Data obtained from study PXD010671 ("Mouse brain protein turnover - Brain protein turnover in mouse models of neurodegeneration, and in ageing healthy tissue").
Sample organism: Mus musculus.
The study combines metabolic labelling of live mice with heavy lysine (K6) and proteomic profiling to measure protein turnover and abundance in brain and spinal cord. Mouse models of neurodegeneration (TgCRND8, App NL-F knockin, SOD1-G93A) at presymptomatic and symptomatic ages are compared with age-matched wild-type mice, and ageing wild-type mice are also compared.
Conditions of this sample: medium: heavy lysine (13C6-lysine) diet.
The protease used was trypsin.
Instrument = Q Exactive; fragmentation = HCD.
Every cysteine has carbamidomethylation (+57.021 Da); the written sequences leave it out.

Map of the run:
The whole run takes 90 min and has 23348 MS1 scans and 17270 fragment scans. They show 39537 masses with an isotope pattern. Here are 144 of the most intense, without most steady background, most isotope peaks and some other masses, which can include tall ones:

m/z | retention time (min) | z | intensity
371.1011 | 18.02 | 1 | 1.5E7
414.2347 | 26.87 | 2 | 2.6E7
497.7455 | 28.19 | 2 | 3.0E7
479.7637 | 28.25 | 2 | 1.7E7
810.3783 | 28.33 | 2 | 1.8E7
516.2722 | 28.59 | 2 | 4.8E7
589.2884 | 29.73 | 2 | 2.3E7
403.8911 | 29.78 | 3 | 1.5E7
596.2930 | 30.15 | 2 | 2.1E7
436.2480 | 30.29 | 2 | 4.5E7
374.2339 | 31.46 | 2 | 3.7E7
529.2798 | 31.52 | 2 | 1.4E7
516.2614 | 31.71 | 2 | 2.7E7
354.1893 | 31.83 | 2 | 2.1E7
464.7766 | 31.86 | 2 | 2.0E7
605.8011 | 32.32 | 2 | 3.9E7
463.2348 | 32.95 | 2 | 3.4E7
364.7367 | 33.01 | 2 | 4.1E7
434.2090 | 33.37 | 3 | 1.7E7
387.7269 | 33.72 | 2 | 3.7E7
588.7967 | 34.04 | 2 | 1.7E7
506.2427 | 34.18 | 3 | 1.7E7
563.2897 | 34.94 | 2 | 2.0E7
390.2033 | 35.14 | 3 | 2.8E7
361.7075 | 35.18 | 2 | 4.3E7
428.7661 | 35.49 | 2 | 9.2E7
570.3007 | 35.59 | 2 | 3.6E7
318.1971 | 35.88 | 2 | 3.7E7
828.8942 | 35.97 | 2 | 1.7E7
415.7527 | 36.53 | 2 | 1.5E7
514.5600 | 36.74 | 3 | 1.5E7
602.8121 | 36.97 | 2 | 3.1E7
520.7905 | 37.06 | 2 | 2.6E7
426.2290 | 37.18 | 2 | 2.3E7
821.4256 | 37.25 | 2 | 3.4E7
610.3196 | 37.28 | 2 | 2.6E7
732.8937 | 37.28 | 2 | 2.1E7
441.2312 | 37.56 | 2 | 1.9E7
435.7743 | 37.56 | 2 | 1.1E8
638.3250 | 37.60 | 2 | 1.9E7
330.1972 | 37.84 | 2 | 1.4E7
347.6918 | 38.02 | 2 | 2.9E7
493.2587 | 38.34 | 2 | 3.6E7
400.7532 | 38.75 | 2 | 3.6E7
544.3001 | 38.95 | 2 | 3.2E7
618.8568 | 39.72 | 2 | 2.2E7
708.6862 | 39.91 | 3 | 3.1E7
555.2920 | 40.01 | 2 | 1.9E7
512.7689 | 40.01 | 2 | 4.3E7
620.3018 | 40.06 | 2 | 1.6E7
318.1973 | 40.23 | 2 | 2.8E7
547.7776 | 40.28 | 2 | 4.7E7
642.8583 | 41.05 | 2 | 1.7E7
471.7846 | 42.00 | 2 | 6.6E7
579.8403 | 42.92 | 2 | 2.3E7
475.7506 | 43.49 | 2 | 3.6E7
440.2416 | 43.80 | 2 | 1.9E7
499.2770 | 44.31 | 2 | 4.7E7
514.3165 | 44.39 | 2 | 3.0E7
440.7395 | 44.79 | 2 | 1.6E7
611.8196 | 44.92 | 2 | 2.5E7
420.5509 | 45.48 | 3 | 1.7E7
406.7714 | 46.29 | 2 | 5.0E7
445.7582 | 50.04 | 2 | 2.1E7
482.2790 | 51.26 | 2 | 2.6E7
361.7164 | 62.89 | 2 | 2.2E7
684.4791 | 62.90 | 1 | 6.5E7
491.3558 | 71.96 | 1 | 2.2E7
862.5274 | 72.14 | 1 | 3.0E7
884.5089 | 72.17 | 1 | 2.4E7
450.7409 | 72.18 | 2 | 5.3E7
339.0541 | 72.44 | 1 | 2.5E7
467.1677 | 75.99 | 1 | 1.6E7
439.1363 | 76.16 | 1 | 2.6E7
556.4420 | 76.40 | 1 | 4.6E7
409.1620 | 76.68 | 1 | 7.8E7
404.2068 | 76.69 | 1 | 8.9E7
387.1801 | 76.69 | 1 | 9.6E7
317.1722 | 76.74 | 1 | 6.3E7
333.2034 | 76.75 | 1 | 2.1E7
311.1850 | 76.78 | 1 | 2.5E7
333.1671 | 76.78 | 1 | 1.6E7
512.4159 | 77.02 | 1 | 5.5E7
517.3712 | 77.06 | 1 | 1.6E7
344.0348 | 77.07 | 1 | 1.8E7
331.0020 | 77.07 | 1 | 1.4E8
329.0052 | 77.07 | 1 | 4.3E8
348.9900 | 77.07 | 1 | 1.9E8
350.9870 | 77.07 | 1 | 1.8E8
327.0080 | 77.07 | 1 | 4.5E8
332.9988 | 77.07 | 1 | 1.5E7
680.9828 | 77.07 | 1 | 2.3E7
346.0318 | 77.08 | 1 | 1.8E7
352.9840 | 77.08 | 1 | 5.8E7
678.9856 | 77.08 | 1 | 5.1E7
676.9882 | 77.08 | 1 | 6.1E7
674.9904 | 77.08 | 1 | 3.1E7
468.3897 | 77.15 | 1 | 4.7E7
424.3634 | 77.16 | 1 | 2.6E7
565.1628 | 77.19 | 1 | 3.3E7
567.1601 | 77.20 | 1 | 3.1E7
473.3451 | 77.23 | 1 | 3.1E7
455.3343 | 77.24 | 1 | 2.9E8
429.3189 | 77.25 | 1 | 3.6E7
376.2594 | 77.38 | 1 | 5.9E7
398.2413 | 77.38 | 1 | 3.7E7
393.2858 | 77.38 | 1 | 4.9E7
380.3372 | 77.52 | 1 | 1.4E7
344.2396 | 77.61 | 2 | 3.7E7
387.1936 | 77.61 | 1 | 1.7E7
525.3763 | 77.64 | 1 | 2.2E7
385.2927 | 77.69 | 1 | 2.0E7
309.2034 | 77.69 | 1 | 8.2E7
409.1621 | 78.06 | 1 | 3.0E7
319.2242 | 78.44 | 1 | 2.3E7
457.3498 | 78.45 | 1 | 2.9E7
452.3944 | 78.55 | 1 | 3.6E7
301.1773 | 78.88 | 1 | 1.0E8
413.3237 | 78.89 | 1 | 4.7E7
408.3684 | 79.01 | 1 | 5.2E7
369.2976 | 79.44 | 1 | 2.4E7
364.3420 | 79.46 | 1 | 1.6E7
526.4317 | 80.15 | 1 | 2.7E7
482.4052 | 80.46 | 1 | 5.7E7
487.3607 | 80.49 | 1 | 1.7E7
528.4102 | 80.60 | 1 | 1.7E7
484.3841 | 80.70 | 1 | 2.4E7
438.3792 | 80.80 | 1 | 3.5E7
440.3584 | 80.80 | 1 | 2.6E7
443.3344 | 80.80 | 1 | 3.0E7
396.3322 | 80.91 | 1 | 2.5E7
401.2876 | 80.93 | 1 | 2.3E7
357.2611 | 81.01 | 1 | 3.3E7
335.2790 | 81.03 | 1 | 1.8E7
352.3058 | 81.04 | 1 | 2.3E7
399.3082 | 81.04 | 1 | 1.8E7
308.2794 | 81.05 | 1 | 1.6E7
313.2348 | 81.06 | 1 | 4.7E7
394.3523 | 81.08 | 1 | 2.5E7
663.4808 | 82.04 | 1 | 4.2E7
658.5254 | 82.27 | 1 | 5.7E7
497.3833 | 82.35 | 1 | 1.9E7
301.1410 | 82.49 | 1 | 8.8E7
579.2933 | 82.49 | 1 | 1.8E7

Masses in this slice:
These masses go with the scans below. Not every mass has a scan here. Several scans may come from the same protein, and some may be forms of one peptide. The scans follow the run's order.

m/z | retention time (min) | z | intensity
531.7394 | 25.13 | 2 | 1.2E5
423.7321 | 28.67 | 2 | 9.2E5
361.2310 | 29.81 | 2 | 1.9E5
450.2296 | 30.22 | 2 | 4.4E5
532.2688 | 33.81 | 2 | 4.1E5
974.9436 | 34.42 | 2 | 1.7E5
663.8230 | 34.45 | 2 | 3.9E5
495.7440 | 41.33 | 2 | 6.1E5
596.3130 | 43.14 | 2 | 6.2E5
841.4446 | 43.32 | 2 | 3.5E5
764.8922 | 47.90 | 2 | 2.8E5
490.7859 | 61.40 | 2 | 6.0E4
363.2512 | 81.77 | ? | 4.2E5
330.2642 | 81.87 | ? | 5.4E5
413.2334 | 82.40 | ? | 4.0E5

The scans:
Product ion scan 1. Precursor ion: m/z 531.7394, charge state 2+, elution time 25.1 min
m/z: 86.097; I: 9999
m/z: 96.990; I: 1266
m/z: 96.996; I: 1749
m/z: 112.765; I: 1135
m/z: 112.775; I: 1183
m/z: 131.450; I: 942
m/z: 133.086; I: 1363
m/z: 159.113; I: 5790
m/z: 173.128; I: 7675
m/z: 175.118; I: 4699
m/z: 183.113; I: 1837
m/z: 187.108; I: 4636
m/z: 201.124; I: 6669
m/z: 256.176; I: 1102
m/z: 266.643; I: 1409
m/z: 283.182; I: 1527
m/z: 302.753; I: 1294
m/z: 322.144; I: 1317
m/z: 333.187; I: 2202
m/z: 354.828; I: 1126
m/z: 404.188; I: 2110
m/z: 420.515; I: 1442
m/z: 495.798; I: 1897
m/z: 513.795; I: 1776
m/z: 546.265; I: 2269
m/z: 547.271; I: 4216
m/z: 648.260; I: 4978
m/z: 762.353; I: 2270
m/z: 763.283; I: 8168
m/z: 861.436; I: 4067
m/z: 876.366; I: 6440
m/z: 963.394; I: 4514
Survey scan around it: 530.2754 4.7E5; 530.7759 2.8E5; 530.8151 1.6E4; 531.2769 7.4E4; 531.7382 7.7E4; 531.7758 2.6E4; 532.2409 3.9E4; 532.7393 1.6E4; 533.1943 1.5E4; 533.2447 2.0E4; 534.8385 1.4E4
Shortlist:
- VSLDEDNDR (0.99)
Explained peaks: 86.10 immonium L/I, 159.11 a(2)+, 173.13 internal SL-CO, 175.12 y(1)+, 183.11 internal SL-H2O, 187.11 b(2)+, 201.12 internal SL, 404.19 y(3)+, 648.26 y(5)+, 763.28 y(6)+, 876.37 y(7)+, 963.39 y(8)+

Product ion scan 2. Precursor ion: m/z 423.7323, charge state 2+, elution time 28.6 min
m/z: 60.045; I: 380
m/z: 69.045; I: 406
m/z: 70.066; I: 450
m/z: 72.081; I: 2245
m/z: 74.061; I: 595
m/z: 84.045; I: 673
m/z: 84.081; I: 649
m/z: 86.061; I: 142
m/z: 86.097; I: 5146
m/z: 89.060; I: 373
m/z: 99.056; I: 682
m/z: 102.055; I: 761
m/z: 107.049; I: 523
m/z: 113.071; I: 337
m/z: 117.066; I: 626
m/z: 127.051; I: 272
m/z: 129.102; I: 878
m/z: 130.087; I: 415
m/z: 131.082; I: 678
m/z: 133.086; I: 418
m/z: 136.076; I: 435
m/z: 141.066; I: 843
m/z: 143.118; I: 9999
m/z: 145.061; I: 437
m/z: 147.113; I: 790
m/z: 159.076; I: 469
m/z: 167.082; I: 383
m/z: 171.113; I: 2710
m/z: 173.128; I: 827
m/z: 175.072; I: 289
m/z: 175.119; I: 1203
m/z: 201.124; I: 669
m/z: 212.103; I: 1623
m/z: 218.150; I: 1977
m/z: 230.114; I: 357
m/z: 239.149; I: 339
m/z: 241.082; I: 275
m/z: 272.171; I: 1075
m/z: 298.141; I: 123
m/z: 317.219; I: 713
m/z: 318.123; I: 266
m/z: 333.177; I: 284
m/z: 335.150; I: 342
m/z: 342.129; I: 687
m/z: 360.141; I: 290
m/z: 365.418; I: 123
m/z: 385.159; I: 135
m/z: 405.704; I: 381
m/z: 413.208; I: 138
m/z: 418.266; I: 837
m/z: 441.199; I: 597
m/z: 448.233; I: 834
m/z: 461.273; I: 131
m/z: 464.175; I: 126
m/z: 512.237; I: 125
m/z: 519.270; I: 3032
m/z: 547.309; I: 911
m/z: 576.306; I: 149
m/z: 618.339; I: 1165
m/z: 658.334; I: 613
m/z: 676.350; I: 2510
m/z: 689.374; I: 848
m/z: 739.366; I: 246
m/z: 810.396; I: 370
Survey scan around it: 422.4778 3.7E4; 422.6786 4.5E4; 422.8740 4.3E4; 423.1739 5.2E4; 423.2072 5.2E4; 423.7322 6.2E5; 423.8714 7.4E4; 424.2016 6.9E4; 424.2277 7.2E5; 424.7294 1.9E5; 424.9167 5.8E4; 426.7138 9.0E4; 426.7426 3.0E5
Shortlist:
- GLEETVAK (0.99)
Explained peaks: 72.08 immonium V, 74.06 immonium T, 84.05 immonium E-H2O, 84.08 immonium K-NH3, 86.10 immonium L/I, 102.06 immonium E, 129.10 y(1)-H2O+, 130.09 y(1)-NH3+, 143.12 a(2)+, 147.11 y(1)+, 171.11 b(2)+, 201.12 y(2)-NH3+, 218.15 y(2)+, 317.22 y(3)+, 342.13 internal EET-H2O, 360.14 internal EET, 418.27 y(4)+, 512.24 b(5)-H2O+, 547.31 y(5)+, 658.33 y(6)-H2O+, 676.35 y(6)+
Likely interfering peptide: GTAVAICR, 2+, precursor 424.23. Ions: 159.08 b(2)+, 175.12 y(1)+, 230.11 b(3)+, 335.15 y(2)+, 448.23 y(3)+, 519.27 y(4)+, 618.34 y(5)+, 689.37 y(6)+

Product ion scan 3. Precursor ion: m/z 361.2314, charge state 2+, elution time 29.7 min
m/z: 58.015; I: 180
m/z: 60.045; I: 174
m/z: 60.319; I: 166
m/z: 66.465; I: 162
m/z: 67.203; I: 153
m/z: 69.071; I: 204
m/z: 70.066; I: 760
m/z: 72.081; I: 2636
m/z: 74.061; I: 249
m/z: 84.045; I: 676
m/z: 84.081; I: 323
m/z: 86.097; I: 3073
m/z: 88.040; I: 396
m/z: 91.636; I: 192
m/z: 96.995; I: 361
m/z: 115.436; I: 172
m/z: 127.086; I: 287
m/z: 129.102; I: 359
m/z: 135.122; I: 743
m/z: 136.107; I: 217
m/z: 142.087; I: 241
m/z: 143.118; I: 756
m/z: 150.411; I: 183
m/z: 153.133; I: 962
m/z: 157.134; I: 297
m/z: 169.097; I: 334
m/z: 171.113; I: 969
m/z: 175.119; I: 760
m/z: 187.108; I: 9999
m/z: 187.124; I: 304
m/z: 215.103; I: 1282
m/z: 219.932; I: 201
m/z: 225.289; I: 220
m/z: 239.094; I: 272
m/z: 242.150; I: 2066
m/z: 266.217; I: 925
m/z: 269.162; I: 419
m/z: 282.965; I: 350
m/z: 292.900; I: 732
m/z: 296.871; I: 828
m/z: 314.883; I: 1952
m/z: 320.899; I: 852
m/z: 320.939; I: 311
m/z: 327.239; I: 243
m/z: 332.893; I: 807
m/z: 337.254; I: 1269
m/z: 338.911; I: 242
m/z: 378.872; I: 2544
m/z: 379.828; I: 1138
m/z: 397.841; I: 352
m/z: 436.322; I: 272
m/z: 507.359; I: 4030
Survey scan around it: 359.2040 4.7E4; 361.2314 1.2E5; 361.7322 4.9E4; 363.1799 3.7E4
Shortlist:
- DVAVAIK(+6) (0.98)
Explained peaks: 72.08 immonium V, 86.10 immonium L/I, 88.04 a(1)+, 135.12 y(1)-H2O+, 136.11 y(1)-NH3+, 143.12 internal VA-CO, 153.13 y(1)+, 171.11 internal VA, 187.11 a(2)+, 215.10 b(2)+, 242.15 internal AVA, 266.22 y(2)+, 337.25 y(3)+, 436.32 y(4)+, 507.36 y(5)+

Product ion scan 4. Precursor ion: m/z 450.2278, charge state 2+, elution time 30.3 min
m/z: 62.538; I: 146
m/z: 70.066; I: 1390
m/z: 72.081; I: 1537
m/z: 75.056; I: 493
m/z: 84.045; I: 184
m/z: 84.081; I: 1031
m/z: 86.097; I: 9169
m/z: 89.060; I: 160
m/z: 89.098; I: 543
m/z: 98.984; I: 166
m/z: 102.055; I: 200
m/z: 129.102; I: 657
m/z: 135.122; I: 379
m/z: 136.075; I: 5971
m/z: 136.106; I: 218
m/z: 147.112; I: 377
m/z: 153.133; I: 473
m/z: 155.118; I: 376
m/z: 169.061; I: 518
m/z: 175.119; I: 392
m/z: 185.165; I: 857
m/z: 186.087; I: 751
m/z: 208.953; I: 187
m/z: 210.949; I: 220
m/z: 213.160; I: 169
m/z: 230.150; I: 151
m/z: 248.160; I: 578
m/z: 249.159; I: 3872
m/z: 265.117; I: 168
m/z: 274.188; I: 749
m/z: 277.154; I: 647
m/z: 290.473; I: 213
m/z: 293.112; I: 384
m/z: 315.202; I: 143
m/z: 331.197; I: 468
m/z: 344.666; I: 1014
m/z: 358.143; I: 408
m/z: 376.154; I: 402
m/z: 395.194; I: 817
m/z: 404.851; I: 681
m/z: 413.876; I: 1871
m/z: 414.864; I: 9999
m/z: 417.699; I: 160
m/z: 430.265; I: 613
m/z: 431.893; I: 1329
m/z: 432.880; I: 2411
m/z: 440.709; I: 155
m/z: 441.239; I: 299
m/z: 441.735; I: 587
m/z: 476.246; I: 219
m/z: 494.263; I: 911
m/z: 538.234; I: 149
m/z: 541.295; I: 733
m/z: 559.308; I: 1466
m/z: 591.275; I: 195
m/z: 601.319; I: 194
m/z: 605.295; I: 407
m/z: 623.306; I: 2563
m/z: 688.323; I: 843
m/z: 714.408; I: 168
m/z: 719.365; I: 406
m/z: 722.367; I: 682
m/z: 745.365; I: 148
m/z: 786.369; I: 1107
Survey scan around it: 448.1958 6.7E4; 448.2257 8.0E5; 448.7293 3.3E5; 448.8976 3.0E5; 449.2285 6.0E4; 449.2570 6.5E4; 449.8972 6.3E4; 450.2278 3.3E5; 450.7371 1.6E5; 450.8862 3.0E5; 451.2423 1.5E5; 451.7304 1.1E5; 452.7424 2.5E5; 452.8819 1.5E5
Shortlist:
- LYEVM(ox)TK (0.99)
Explained peaks: 72.08 immonium V, 84.05 immonium E-H2O, 84.08 immonium K-NH3, 86.10 immonium L/I, 102.06 immonium E, 129.10 y(1)-H2O+, 136.08 immonium Y, 147.11 y(1)+, 230.15 y(2)-H2O+, 248.16 y(2)+, 249.16 a(2)+, 265.12 internal YE-CO, 277.15 b(2)+, 293.11 internal YE, 331.20 y(3)-CH4SO+, 358.14 internal EVM(ox)-H2O, 376.15 internal EVM(ox), 395.19 y(3)+, 430.27 y(4)-CH4SO+, 494.26 y(4)+, 559.31 y(5)-CH4SO+, 605.30 y(5)-H2O+, 623.31 y(5)+, 722.37 y(6)-CH4SO+, 786.37 y(6)+

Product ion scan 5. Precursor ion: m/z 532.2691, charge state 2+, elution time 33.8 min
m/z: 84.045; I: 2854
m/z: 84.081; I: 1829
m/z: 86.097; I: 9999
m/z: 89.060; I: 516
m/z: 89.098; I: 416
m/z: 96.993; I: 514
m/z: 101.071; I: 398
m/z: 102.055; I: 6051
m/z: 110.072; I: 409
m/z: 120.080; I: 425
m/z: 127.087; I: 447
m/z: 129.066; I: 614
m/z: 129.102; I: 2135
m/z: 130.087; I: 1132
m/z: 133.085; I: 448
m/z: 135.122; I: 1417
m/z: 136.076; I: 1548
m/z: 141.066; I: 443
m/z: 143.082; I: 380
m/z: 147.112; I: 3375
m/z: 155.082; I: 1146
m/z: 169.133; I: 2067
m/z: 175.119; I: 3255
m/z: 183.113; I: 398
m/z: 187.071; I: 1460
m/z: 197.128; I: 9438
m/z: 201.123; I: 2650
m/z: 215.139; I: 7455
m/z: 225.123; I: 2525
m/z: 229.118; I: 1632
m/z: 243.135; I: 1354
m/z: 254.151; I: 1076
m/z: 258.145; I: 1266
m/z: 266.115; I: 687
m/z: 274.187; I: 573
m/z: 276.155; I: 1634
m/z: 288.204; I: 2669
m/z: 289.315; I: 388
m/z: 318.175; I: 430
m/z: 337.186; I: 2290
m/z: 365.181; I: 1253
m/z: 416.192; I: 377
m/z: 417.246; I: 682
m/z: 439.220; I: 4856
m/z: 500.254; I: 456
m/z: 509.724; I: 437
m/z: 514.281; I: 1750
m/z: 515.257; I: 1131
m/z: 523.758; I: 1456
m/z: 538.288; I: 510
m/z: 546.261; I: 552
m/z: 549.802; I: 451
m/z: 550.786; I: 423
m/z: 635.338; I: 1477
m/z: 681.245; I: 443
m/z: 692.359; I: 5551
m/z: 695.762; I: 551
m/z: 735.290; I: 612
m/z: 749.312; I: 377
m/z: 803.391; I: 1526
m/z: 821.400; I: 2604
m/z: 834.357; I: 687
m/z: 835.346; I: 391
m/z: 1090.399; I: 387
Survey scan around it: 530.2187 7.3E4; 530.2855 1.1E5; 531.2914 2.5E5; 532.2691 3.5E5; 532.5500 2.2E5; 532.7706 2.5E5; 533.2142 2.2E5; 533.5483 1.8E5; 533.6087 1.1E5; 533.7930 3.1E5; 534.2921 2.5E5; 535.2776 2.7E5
Shortlist:
- ELEGPVYEK (0.99)
Explained peaks: 84.05 immonium E-H2O, 84.08 immonium K-NH3, 86.10 immonium L/I, 102.06 a(1)+, 127.09 internal GP-CO, 129.10 y(1)-H2O+, 130.09 y(1)-NH3+, 136.08 immonium Y, 147.11 y(1)+, 155.08 internal GP, 169.13 internal PV-CO, 187.07 internal EG, 197.13 internal PV, 215.14 a(2)+, 225.12 b(2)-H2O+, 243.14 b(2)+, 254.15 internal GPV, 258.15 y(2)-H2O+, 276.16 y(2)+, 318.18 y(5)++, 439.22 y(3)+, 523.76 prec-NH3++, 538.29 y(4)+, 635.34 y(5)+, 692.36 y(6)+, 803.39 y(7)-H2O+, 821.40 y(7)+

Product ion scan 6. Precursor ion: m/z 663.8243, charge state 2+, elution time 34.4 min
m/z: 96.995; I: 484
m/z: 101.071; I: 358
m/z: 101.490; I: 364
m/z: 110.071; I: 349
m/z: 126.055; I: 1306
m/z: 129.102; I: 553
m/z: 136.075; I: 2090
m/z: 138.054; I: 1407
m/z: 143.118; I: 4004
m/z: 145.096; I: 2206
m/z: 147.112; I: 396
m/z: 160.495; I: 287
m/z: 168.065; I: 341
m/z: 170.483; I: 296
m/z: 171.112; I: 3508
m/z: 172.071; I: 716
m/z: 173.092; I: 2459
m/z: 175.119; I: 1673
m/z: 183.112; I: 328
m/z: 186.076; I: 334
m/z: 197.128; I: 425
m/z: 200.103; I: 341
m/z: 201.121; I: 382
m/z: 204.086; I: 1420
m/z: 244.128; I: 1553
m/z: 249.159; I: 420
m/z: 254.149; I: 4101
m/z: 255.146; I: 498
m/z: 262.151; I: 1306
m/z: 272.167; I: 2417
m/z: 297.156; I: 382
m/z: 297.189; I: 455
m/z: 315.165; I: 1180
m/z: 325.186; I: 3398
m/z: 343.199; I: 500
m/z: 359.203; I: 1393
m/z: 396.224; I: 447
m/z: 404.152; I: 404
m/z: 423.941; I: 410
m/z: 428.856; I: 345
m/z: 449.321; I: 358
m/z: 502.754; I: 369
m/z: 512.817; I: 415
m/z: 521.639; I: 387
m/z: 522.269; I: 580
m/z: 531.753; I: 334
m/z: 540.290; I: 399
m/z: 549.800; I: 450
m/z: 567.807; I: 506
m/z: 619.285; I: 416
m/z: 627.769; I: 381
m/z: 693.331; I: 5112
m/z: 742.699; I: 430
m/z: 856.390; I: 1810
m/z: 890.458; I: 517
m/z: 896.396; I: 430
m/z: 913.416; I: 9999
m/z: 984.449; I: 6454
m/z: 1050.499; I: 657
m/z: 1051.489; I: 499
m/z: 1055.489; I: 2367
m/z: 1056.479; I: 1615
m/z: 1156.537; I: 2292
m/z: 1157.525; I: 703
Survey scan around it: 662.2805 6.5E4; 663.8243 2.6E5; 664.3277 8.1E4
Shortlist:
- AVTAAGYGNYSPR (0.99)
Explained peaks: 136.08 immonium Y, 143.12 a(2)+, 145.10 internal TA-CO, 171.11 b(2)+, 172.07 internal GN, 173.09 internal TA, 175.12 y(1)+, 183.11 internal VT-H2O, 200.10 internal AAG, 201.12 internal VT, 244.13 internal TAA, 254.15 b(3)-H2O+, 255.15 y(2)-NH3+, 325.19 b(4)-H2O+, 343.20 b(4)+, 359.20 y(3)+, 396.22 b(5)-H2O+, 522.27 y(4)+, 619.29 y(5)-NH3+, 693.33 y(6)+, 856.39 y(7)+, 896.40 y(8)-NH3+, 913.42 y(8)+, 984.45 y(9)+, 1055.49 b(11)+, 1156.54 y(11)+

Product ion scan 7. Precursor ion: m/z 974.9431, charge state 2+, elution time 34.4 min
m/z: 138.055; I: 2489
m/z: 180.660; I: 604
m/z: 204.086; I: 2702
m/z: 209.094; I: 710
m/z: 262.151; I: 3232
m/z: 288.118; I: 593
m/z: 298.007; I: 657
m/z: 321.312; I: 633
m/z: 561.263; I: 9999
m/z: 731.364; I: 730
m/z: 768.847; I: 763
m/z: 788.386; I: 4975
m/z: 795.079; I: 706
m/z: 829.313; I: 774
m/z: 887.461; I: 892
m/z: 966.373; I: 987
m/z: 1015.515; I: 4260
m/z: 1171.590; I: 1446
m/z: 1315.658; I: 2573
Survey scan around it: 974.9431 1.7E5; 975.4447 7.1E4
Shortlist:
- SSSEAGDGSGVGAVGGIPSDSR (0.90)
Explained peaks: 262.15 y(2)+, 288.12 internal SEA, 561.26 y(5)+, 731.36 y(7)+, 788.39 y(8)+, 887.46 y(9)+, 1015.52 y(11)+, 1171.59 y(13)+, 1315.66 y(15)+

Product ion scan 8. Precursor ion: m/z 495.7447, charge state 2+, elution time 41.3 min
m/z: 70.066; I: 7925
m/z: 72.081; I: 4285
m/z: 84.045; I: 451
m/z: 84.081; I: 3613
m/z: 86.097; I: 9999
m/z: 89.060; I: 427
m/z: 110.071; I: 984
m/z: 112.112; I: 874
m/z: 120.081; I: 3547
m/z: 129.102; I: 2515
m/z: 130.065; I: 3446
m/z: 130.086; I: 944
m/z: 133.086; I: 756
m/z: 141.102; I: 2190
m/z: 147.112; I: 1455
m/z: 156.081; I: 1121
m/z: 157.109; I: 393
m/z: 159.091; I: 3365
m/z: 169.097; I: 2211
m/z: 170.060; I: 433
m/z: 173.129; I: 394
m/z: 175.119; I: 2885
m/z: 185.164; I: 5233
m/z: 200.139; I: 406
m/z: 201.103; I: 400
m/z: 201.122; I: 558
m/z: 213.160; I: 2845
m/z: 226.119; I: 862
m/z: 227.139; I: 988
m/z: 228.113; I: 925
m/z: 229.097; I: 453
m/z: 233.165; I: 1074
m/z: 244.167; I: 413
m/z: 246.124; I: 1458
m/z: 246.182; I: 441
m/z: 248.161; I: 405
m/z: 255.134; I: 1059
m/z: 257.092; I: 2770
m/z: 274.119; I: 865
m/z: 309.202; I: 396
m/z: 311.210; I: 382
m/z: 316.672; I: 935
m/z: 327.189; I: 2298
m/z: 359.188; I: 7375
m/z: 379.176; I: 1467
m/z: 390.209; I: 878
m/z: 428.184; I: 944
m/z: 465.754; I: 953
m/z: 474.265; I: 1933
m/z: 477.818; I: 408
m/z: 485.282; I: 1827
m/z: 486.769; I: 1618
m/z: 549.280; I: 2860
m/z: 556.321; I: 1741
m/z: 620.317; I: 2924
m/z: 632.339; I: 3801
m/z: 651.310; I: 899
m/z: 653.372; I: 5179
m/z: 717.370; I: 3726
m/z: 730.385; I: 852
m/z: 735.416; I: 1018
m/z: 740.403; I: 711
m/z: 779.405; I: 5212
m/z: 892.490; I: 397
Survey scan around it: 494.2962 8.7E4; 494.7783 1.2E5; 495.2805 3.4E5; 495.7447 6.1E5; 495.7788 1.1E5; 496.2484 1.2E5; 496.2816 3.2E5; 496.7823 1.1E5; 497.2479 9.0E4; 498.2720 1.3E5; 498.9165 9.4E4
Shortlist:
- WSPAGIGM(ox)R (0.99)
Explained peaks: 70.07 immonium P, 86.10 immonium L/I, 157.11 y(1)-H2O+, 159.09 immonium W, 175.12 y(1)+, 226.12 internal PAG, 246.12 a(2)+, 274.12 b(2)+, 327.19 y(7)-CH4SO++, 359.19 y(7)++, 379.18 y(3)+, 485.28 y(5)-CH4SO+, 549.28 y(5)+, 556.32 y(6)-CH4SO+, 620.32 y(6)+, 653.37 y(7)-CH4SO+, 717.37 y(7)+, 740.40 y(8)-CH4SO+

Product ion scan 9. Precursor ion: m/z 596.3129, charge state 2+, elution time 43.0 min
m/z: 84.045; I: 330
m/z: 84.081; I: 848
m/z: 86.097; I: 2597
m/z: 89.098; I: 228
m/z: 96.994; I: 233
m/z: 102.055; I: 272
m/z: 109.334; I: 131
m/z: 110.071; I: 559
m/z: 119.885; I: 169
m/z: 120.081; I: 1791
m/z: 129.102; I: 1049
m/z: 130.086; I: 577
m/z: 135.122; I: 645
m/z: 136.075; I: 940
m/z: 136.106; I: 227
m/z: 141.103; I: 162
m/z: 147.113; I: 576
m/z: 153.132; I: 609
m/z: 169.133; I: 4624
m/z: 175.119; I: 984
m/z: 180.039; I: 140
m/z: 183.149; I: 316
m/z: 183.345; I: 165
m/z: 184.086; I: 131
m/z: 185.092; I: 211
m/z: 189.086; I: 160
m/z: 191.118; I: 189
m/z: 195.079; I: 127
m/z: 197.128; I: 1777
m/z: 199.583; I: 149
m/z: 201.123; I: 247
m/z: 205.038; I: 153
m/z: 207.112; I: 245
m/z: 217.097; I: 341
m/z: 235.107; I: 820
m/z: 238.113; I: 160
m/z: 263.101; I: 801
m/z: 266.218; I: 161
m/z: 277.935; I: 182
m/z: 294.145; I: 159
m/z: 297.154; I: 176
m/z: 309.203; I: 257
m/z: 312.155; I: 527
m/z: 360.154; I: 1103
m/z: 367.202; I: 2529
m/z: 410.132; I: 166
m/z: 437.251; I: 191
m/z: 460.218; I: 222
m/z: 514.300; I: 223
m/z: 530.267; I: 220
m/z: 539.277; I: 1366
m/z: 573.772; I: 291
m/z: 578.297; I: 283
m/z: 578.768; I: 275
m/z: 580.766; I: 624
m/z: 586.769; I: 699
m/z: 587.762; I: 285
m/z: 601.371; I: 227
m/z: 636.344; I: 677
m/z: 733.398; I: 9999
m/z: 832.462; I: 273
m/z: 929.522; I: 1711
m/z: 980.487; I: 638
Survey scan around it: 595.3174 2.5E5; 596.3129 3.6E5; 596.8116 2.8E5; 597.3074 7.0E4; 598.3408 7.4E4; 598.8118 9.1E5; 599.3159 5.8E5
Shortlist:
- FDPVPAQYVR (0.99)
Explained peaks: 84.05 immonium Q-NH3, 120.08 immonium F, 136.08 immonium Y, 169.13 internal PV-CO, 175.12 y(1)+, 197.13 internal PV, 235.11 a(2)+, 263.10 b(2)+, 297.15 internal PAQ, 312.16 internal DPV, 360.15 b(3)+, 367.20 y(6)++, 437.25 y(3)+, 460.22 internal PAQY, 636.34 y(5)+, 733.40 y(6)+, 832.46 y(7)+, 929.52 y(8)+

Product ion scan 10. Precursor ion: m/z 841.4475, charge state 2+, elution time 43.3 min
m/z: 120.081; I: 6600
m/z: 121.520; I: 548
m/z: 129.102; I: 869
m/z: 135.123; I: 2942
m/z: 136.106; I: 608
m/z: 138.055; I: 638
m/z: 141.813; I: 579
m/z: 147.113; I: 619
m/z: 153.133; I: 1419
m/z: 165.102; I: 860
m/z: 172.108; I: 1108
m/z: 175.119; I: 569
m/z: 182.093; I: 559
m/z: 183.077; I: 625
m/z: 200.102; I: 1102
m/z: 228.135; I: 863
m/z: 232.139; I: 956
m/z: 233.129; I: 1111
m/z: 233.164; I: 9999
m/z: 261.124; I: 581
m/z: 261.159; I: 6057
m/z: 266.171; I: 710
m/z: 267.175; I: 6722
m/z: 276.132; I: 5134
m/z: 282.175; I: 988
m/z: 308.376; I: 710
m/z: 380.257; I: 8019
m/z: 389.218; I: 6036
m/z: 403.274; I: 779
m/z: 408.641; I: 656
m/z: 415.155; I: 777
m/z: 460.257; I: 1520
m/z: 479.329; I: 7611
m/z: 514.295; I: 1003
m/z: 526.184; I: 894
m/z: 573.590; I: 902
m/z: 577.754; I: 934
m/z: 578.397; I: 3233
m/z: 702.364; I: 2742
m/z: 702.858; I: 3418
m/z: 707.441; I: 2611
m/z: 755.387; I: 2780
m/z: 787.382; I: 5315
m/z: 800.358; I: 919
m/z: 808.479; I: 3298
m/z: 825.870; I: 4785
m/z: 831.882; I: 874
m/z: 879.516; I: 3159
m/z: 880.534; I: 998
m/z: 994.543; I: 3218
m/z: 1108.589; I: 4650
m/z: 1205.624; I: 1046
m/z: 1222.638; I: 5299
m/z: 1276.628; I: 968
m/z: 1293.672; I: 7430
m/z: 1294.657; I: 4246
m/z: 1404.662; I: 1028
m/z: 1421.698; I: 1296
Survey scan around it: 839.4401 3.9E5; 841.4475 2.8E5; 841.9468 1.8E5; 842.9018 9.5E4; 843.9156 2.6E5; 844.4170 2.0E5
Shortlist:
- IFQANNDATEVVLNK(+6) (0.99)
Explained peaks: 120.08 immonium F, 135.12 y(1)-H2O+, 136.11 y(1)-NH3+, 153.13 y(1)+, 172.11 internal QA-CO, 200.10 internal QA, 228.14 internal LN, 233.16 a(2)+, 261.16 b(2)+, 267.18 y(2)+, 276.13 internal FQ, 380.26 y(3)+, 389.22 b(3)+, 415.16 internal ANND, 460.26 b(4)+, 479.33 y(4)+, 578.40 y(5)+, 702.36 y(13)-H2O++, 702.86 y(13)-NH3++, 707.44 y(6)+, 808.48 y(7)+, 879.52 y(8)+, 994.54 y(9)+, 1108.59 y(10)+, 1205.62 y(11)-NH3+, 1222.64 y(11)+, 1276.63 y(12)-NH3+, 1293.67 y(12)+

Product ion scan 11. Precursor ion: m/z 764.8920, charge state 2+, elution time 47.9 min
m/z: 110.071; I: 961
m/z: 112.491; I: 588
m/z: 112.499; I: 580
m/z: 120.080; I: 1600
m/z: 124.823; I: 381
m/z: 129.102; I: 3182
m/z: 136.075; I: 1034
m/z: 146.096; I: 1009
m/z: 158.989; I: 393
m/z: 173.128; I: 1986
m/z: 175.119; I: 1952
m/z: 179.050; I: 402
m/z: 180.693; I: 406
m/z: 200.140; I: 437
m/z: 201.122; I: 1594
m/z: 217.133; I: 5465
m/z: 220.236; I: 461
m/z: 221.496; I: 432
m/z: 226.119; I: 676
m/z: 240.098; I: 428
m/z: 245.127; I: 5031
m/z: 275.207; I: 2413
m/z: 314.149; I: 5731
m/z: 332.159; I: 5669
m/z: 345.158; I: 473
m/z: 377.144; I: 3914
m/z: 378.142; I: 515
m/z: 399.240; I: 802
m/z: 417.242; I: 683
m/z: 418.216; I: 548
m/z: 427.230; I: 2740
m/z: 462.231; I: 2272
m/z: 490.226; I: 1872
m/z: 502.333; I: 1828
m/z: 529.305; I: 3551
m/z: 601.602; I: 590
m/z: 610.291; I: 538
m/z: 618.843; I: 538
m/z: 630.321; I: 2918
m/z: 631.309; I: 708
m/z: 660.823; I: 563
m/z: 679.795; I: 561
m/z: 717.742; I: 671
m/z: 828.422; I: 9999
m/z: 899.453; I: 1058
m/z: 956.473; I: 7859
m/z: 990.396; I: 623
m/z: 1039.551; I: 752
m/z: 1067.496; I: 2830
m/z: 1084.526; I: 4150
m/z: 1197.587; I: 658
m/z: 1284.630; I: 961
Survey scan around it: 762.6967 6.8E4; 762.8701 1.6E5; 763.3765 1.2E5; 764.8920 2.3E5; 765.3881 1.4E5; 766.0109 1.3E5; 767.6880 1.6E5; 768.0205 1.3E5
Shortlist:
- (+26)-AFSIQGAPSDSGPLR (0.85)
- none of these (0.15)
Explained peaks: 120.08 immonium F, 173.13 internal SI-CO, 175.12 y(1)+, 201.12 internal SI, 217.13 a(2)+, 226.12 internal GAP, 245.13 b(2)+, 314.15 b(3)-H2O+, 332.16 b(3)+, 427.23 b(4)-H2O+, 529.31 y(5)+, 630.32 b(6)+, 828.42 y(8)+, 899.45 y(9)+, 956.47 y(10)+, 1067.50 y(11)-NH3+, 1084.53 y(11)+

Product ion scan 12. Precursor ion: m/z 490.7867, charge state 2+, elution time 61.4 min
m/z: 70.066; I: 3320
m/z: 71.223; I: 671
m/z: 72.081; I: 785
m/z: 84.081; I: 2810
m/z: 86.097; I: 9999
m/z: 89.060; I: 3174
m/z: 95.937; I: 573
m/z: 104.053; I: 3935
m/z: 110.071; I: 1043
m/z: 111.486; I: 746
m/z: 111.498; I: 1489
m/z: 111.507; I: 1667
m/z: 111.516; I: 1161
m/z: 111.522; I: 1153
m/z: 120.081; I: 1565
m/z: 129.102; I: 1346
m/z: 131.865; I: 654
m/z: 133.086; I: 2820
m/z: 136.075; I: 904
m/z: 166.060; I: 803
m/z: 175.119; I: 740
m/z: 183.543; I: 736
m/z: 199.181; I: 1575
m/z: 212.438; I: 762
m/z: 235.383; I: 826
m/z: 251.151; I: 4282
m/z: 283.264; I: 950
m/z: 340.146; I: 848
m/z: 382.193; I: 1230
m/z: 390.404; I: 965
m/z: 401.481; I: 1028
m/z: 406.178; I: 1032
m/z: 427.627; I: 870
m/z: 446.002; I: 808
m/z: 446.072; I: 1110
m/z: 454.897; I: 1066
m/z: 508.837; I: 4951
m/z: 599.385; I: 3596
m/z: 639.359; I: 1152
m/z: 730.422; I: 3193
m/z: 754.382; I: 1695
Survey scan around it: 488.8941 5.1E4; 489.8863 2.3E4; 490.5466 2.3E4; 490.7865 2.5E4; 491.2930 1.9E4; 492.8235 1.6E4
Shortlist:
- LHMPLLTR (0.80)
- none of these (0.20)
Explained peaks: 70.07 immonium P, 86.10 immonium L/I, 104.05 immonium M, 110.07 immonium H, 175.12 y(1)+, 251.15 b(2)+, 382.19 b(3)+, 599.39 y(5)+, 730.42 y(6)+

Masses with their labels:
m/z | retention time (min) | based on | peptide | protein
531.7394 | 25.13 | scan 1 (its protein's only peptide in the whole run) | VSLDEDNDR | Sez6l2 (rests on one peptide)
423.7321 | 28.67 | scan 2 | GLEETVAK | Kif5b
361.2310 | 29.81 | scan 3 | DVAVAIK(+6) | Epha7
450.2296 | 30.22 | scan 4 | LYEVM(ox)TK | Amph
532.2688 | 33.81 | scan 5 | ELEGPVYEK | Srgap3
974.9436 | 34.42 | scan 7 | SSSEAGDGSGVGAVGGIPSDSR | Tyro3
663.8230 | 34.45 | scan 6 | AVTAAGYGNYSPR | Epha7
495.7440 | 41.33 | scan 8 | WSPAGIGM(ox)R | Nrp2
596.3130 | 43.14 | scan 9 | FDPVPAQYVR | Nrp2
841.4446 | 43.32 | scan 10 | IFQANNDATEVVLNK(+6) | Nrp2
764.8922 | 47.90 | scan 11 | (+26)-AFSIQGAPSDSGPLR | Amph
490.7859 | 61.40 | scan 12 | LHMPLLTR (uncertain) | Nrp2, if the peptide is right
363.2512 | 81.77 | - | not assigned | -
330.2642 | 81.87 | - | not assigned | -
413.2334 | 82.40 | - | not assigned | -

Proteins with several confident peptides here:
- Scans 3 and 6: 2 peptides of Ephrin type-A receptor 7 (Epha7, Q61772). These scans cover residues 517-529 and 659-665 of its 998 residues.
- Scans 4 and 11: 2 peptides of Amphiphysin (Amph, Q7TQF7). These scans cover residues 227-233 and 242-256 of its 686 residues.
- Scans 8, 9 and 10: 3 peptides of Neuropilin-2 (Nrp2, O35375). These scans cover residues 383-397, 563-572 and 578-586 of its 931 residues. Scan 12 may belong here too.